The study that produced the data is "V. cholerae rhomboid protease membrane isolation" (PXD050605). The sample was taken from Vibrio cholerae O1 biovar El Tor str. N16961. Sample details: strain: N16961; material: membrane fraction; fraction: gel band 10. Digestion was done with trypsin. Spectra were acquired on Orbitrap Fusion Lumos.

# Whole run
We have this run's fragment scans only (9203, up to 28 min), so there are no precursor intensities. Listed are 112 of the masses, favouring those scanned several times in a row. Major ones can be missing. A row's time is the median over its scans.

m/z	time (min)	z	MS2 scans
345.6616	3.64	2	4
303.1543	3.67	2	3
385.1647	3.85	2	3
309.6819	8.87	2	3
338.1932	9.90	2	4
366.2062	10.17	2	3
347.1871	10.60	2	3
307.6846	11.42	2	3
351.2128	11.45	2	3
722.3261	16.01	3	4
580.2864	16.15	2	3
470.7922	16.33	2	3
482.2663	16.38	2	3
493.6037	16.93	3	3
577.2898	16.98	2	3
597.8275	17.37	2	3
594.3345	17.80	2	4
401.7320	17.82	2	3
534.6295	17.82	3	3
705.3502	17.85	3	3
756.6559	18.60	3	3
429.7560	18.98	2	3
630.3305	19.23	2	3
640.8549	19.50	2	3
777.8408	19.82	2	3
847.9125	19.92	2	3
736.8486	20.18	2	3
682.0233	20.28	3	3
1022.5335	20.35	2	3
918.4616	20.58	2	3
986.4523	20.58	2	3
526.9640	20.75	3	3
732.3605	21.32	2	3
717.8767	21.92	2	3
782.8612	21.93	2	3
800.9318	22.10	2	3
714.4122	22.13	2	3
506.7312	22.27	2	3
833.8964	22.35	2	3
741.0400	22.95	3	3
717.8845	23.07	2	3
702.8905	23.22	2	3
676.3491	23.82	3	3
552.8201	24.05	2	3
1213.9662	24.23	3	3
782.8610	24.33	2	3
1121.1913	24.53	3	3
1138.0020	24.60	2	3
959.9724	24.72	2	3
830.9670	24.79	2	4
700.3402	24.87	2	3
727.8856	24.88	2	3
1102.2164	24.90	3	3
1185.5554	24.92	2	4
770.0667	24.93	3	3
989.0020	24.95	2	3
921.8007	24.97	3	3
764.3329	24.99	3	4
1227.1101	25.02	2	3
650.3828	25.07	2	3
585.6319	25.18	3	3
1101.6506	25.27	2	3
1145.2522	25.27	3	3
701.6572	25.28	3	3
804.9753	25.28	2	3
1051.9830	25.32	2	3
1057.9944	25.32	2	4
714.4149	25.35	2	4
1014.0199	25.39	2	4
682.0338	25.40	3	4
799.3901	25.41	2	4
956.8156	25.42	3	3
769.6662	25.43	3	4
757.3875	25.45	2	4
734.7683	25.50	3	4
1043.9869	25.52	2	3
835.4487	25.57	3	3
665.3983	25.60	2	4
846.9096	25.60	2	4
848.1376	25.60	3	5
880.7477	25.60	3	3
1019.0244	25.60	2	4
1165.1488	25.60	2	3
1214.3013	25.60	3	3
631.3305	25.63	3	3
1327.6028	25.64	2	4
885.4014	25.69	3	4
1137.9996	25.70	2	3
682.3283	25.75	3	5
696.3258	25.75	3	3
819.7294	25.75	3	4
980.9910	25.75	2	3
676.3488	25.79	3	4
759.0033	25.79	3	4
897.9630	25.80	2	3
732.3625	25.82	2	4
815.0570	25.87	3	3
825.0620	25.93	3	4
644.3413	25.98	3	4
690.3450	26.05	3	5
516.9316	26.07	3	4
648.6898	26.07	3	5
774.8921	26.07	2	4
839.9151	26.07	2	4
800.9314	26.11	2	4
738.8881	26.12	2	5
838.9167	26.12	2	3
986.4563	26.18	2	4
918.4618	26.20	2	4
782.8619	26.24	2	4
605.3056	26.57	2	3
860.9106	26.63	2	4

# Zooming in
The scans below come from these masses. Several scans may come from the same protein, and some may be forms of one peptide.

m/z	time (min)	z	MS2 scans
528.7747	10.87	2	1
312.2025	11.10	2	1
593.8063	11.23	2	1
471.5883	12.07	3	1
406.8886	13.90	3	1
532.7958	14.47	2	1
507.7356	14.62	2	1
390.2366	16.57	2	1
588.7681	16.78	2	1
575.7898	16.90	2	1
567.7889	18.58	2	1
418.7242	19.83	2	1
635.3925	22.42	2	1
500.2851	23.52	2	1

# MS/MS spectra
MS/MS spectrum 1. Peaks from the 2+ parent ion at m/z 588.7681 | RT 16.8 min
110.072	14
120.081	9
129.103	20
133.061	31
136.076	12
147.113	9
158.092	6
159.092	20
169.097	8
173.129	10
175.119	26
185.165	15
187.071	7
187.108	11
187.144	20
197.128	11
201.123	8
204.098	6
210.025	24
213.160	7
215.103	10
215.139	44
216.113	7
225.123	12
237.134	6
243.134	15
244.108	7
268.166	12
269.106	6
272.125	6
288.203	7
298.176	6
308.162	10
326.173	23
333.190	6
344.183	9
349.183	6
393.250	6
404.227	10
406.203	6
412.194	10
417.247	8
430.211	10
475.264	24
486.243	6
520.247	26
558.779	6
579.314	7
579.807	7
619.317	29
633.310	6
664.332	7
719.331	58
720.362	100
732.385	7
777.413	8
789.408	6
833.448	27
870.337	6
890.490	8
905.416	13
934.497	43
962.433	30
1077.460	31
Candidates:
1. VDGWEDAASAR, probability 99%
Protein: Inorganic pyrophosphatase (ppa, Q9KP34)
Assigned peaks:
719.331 y7+
1077.460 y10+
962.433 y9+
175.119 y1+
475.264 y5+
159.092 immonium W
905.416 y8+
187.108 a2+
404.227 y4+
215.103 b2+
333.190 y3+
272.125 b3+
158.092 y1-NH3+

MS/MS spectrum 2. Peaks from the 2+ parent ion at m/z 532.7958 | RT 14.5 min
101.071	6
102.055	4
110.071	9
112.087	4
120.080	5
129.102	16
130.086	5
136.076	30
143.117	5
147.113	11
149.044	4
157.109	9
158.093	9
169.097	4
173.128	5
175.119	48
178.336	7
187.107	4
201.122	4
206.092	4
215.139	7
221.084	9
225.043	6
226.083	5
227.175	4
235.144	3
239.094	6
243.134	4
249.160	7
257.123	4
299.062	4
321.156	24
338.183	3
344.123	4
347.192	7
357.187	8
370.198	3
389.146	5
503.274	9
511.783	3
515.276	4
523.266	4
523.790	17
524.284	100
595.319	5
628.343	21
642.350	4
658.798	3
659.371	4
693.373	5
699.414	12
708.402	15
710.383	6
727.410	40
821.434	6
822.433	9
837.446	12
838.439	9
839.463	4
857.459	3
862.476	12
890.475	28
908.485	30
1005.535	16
Candidates:
1. RAELSAVYR, probability 99%
Protein: AcrA/AcrE family protein (VC_A0639, Q9KLV2)
Assigned peaks:
524.284 prec-NH3++
175.119 y1+
727.410 b7+
908.485 y8+
136.076 immonium Y
890.475 b8+
321.156 y2-NH3+
628.343 b6+
523.790 prec-H2O++
708.402 y6+
837.446 y7+
862.476 a8+
699.414 a7+
158.093 y1-NH3+
157.109 y1-H2O+
357.187 b3+
215.139 int EL-CO
710.383 b7-NH3+
595.319 y5+
173.128 int LS-CO
201.122 int LS
112.087 immonium R-NH3
102.055 immonium E
243.134 int EL
338.183 y2+

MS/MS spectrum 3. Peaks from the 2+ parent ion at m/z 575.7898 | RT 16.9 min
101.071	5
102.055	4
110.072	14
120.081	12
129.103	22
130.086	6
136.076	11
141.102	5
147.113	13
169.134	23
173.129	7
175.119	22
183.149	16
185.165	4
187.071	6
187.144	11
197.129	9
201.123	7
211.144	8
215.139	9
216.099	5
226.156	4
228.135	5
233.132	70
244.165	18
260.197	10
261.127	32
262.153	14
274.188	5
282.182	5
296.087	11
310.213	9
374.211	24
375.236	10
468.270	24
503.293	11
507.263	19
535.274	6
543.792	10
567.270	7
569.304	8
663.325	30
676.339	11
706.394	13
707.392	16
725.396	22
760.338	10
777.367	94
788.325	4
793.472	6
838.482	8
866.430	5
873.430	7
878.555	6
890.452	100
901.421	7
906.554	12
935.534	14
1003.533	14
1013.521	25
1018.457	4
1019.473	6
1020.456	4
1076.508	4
Candidates:
1. M(ox)LLNC(cam)QLSR, probability 99%
Protein: D-amino acid dehydrogenase (dadA, Q9KTV1)
Assigned peaks:
890.452 y7+
777.367 y6+
233.132 a2+
261.127 b2+
663.325 y5+
374.211 b3+
175.119 y1+
262.153 y2+
1003.533 y8+
503.293 y4+
543.792 prec-CH4SO++
760.338 y6-NH3+
375.236 y3+
197.129 b2-CH4SO+
310.213 b3-CH4SO+
201.123 int LS
873.430 y7-NH3+
173.129 int LS-CO
101.071 immonium Q
228.135 int LN

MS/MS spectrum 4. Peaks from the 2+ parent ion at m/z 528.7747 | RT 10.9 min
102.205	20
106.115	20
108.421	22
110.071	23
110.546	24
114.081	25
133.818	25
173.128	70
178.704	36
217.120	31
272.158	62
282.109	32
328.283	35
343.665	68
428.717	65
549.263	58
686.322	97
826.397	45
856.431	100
Candidates:
1. TVAVHSTADR, probability 90%
Protein: Biotin carboxylase (VC_0295, Q9KV62)
Assigned peaks:
856.431 y8+
686.322 y6+
173.128 a2+
343.665 y6++
428.717 y8++
272.158 b3+
549.263 y5+
110.071 immonium H

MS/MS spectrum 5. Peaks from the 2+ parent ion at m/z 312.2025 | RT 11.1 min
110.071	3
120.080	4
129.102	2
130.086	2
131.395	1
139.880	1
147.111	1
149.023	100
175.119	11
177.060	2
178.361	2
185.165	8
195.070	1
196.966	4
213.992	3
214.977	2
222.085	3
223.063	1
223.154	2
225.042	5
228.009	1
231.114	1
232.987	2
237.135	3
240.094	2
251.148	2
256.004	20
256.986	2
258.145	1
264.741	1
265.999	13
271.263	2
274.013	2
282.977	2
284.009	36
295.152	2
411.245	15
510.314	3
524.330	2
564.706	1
Candidates: none found

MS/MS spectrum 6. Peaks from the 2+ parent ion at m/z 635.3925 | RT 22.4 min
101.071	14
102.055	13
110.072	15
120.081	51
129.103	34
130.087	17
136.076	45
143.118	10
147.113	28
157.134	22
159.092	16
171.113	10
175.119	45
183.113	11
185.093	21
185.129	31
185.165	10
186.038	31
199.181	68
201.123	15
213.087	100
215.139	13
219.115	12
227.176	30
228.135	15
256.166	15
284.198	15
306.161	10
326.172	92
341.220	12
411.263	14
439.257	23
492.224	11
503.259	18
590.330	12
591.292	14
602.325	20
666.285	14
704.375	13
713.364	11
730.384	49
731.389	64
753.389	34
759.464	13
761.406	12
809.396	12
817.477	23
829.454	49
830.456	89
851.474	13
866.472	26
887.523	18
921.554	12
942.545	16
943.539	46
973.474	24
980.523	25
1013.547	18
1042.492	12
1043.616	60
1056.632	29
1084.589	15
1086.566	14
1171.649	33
Candidates:
1. IIGVQTDLGLLK, probability 90%
Protein: D-amino acid dehydrogenase (dadA, Q9KTV1)
Assigned peaks:
199.181 a2+
1043.616 y10+
129.103 y1-H2O+
227.176 b2+
147.113 y1+
887.523 y8+
130.087 y1-NH3+
284.198 b3+
101.071 immonium Q
759.464 y7+
Probably co-isolated: LAAFLYNLSTR [z=2] - y1+ 175.119, b2+ 185.129, b3+ 256.166, y5+ 590.330, y6+ 753.389, y7+ 866.472, y8+ 1013.547, y9+ 1084.589

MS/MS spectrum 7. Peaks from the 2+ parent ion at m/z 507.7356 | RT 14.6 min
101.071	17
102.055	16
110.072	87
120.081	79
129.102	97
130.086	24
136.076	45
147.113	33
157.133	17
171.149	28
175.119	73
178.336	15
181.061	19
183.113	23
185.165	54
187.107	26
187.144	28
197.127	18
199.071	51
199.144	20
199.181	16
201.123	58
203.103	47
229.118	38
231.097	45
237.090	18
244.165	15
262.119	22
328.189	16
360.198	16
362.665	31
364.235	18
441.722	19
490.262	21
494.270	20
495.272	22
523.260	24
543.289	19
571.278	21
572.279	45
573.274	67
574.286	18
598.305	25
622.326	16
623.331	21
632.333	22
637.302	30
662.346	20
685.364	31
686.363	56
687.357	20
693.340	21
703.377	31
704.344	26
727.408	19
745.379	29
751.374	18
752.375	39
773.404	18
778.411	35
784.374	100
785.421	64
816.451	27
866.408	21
Candidates:
1. TEFNYGQR, probability 99%
Protein: AcrA/AcrE family protein (VC_A0639, Q9KLV2)
Assigned peaks:
784.374 y6+
120.081 immonium F
175.119 y1+
203.103 a2+
136.076 immonium Y
231.097 b2+
637.302 y5+
523.260 y4+
101.071 immonium Q
360.198 y3+
102.055 immonium E

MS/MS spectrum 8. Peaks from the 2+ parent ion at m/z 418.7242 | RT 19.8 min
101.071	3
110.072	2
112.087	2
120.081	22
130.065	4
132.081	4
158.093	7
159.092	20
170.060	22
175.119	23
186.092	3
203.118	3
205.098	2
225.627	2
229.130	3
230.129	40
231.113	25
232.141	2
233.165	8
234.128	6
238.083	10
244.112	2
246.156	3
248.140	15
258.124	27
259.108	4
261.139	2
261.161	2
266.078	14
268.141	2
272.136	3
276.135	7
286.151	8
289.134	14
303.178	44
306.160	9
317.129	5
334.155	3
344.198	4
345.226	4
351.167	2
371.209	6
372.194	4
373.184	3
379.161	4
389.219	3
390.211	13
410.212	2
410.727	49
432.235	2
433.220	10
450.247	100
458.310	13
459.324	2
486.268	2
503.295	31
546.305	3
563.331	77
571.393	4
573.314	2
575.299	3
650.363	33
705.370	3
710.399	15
Candidates: no peptide assigned

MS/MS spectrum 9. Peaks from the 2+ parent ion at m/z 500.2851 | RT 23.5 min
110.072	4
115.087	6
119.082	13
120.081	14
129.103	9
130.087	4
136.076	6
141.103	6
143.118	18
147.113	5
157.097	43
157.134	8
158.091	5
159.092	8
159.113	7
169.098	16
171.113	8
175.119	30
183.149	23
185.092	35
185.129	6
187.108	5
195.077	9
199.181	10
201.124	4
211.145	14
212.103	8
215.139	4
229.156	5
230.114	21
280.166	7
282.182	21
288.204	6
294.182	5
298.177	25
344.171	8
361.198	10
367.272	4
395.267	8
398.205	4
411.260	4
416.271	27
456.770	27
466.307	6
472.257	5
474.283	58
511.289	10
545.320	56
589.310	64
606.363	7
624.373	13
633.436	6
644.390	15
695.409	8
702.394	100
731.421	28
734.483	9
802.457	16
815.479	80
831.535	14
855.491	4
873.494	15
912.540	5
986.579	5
Candidates:
1. SPLLDWLR, probability 99%
Protein: Vibriobactin-specific isochorismatase (vibB, P0C6D3)
Assigned peaks:
702.394 y5+
815.479 y6+
589.310 y4+
474.283 y3+
157.097 a2+
185.092 b2+
175.119 y1+
456.770 y7++
298.177 b3+
183.149 int PL-CO
211.145 int PL
159.092 immonium W
280.166 b3-H2O+
288.204 y2+
912.540 y7+
158.091 y1-NH3+
411.260 b4+

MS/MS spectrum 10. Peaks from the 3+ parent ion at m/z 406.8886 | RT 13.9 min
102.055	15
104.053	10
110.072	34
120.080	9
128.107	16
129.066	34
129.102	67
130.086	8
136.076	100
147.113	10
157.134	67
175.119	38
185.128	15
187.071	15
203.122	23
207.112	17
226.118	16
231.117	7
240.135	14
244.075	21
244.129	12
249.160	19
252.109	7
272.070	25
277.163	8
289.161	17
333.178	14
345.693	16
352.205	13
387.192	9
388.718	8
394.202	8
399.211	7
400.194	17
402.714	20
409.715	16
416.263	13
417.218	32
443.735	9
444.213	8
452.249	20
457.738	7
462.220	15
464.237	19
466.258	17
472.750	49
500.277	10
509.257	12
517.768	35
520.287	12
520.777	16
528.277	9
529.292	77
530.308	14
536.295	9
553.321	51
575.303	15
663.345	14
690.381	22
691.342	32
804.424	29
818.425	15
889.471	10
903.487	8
Candidates:
1. ALMVNHHQLR, probability 99%
Protein: Transcriptional regulator, DeoR family (VC_A0940, Q9KL10)
Assigned peaks:
157.134 a2+
553.321 y4+
175.119 y1+
517.768 y8++
110.072 immonium H
804.424 y6+
690.381 y5+
452.249 y7++
402.714 y6++
345.693 y5++
185.128 b2+
416.263 y3+
509.257 y8-NH3++
104.053 immonium M
536.295 y4-NH3+
443.735 y7-NH3++
277.163 y4++
903.487 y7+
394.202 y6-NH3++

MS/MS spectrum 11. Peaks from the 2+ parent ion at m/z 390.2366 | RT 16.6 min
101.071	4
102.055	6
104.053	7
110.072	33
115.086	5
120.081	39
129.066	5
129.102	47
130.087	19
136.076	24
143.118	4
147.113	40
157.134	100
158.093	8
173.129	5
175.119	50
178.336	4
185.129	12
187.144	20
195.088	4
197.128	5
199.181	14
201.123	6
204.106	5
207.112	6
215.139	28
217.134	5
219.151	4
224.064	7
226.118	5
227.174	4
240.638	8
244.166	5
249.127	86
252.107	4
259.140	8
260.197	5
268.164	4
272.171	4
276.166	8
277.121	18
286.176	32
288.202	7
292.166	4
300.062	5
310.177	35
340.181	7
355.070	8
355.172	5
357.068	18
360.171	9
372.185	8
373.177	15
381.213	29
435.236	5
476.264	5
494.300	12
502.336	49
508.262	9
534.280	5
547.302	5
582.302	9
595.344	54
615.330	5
Candidates:
1. AITLAYK, probability 99%
Protein: L-ribulose-5-phosphate 3-epimerase (VC_A0241, Q9KMS9)
Assigned peaks:
157.134 a2+
595.344 y5+
129.102 y1-H2O+
147.113 y1+
310.177 y2+
286.176 b3+
381.213 y3+
136.076 immonium Y
130.087 y1-NH3+
185.129 b2+
494.300 y4+
292.166 y2-H2O+
268.164 b3-H2O+

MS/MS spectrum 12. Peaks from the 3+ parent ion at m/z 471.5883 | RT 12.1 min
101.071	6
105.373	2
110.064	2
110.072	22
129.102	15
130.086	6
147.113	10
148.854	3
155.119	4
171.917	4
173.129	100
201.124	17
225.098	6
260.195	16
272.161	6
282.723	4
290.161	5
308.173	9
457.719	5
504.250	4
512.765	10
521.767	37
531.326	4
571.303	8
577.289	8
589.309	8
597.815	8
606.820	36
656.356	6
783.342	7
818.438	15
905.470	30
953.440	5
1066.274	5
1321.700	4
Compared with scan 4, this peptide measures about 356.21 Da heavier. Shared peaks include that scan's b3+. Moved by the same mass, divided by the ion's charge: that scan's y5+ to 905.470 (y8+ here), y6++ to 521.767 (y9++ here), y8++ to 606.820 (y11++ here).
Candidates:
1. TVAVHSTADRDLK, probability 99%
Protein: Biotin carboxylase (VC_0295, Q9KV62)
Assigned peaks:
173.129 a2+
521.767 y9++
606.820 y11++
905.470 y8+
110.072 immonium H
201.124 b2+
260.195 y2+
818.438 y7+
129.102 y1-H2O+
147.113 y1+
512.765 y9-H2O++
308.173 int AVH
597.815 y11-H2O++
571.303 y10++
577.289 b11++
272.161 b3+
225.098 int HS
656.356 y12++
130.086 y1-NH3+
531.326 y4+

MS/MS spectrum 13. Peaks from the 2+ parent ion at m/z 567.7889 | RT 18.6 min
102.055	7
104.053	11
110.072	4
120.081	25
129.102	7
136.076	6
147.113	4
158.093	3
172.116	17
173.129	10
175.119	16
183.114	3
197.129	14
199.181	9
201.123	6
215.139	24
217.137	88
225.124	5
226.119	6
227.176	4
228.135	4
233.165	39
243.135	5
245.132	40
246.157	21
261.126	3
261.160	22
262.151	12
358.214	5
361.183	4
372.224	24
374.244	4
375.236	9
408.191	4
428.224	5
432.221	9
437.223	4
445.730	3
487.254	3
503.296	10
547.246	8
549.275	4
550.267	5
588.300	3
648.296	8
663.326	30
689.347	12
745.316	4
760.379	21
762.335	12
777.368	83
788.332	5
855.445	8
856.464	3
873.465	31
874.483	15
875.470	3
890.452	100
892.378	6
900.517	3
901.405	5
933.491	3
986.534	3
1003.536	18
Against scan 3, this peptide measures about 16.00 Da lighter. Shared peaks include that scan's y1+, y2+, y3+, y4+, y5+, y6+, y7+ and y8+. Shifted by that mass: that scan's b2+ to 245.132, b3+ to 358.214.
Candidates:
1. MLLNC(cam)QLSR, probability 99%
Protein: D-amino acid dehydrogenase (dadA, Q9KTV1)
Assigned peaks:
890.452 y7+
217.137 a2+
777.368 y6+
245.132 b2+
663.326 y5+
1003.536 y8+
175.119 y1+
262.151 y2+
104.053 immonium M
173.129 int LS-CO
503.296 y4+
199.181 int LL-CO
375.236 y3+
201.123 int LS
358.214 b3+
227.176 int LL
228.135 int LN
183.114 int LS-H2O
158.093 y1-NH3+
445.730 y7++
Probably co-isolated: FLLATTDPQK [z=2] - y1+ 147.113, b2+ 261.160, y3+ 372.224, b3+ 374.244, y4+ 487.254, y5+ 588.300, y6+ 689.347, y8+ 873.465

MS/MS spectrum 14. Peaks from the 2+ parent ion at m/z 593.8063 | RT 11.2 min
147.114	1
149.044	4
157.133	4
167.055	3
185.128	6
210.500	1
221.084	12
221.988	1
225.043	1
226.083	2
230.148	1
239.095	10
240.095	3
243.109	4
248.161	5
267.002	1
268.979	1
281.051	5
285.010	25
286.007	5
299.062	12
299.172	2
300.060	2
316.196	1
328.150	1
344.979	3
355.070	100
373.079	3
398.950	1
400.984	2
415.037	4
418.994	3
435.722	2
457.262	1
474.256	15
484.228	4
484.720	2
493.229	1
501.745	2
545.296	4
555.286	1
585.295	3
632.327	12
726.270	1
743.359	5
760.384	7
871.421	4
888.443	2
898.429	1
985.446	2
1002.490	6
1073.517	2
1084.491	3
Candidates:
1. LANQQSAPETK, probability 99%
Protein: Probable lipopolysaccharide assembly protein A (lapA, Q9KQT5)
Assigned peaks:
474.256 y4+
632.327 y6+
760.384 y7+
1002.490 y9+
185.128 b2+
248.161 y2+
743.359 y7-NH3+
157.133 a2+
545.296 y5+
871.421 y8-NH3+
585.295 prec-NH3++
1073.517 y10+
888.443 y8+
299.172 b3+
435.722 y8-H2O++
501.745 y9++
493.229 y9-NH3++
555.286 b5+
230.148 y2-H2O+
147.114 y1+
328.150 int PET

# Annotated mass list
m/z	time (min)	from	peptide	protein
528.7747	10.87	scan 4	TVAVHSTADR	Biotin carboxylase (Q9KV62)
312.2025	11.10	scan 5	unlabelled	-
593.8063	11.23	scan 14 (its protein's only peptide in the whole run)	LANQQSAPETK	lapA (rests on one peptide)
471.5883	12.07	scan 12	TVAVHSTADRDLK	Biotin carboxylase (Q9KV62)
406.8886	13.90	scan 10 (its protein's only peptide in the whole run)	ALMVNHHQLR	Transcriptional regulator, DeoR family (Q9KL10) (rests on one peptide)
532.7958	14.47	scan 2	RAELSAVYR	AcrA/AcrE family protein (Q9KLV2)
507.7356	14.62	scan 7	TEFNYGQR	AcrA/AcrE family protein (Q9KLV2)
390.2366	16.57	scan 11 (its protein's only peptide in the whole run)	AITLAYK	L-ribulose-5-phosphate 3-epimerase (Q9KMS9) (rests on one peptide)
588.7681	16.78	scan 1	VDGWEDAASAR	ppa
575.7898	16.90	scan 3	M(ox)LLNC(cam)QLSR	dadA
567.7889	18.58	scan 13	MLLNC(cam)QLSR	dadA
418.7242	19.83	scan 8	unlabelled	-
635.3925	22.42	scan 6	IIGVQTDLGLLK	dadA
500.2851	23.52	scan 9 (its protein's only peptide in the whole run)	SPLLDWLR	vibB (rests on one peptide)

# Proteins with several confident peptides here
- Scans 2 and 7: 2 peptides of AcrA/AcrE family protein (VC_A0639, Q9KLV2). These scans cover residues 263-270 and 283-291 of its 334 residues.
- Scans 3, 6 and 13: 2 peptides of D-amino acid dehydrogenase (dadA, Q9KTV1). These scans cover residues 93-101 and 235-246 of its 421 residues.
- Scans 4 and 12: 2 peptides of Biotin carboxylase (VC_0295, Q9KV62). These scans cover residues 28-40 of its 447 residues.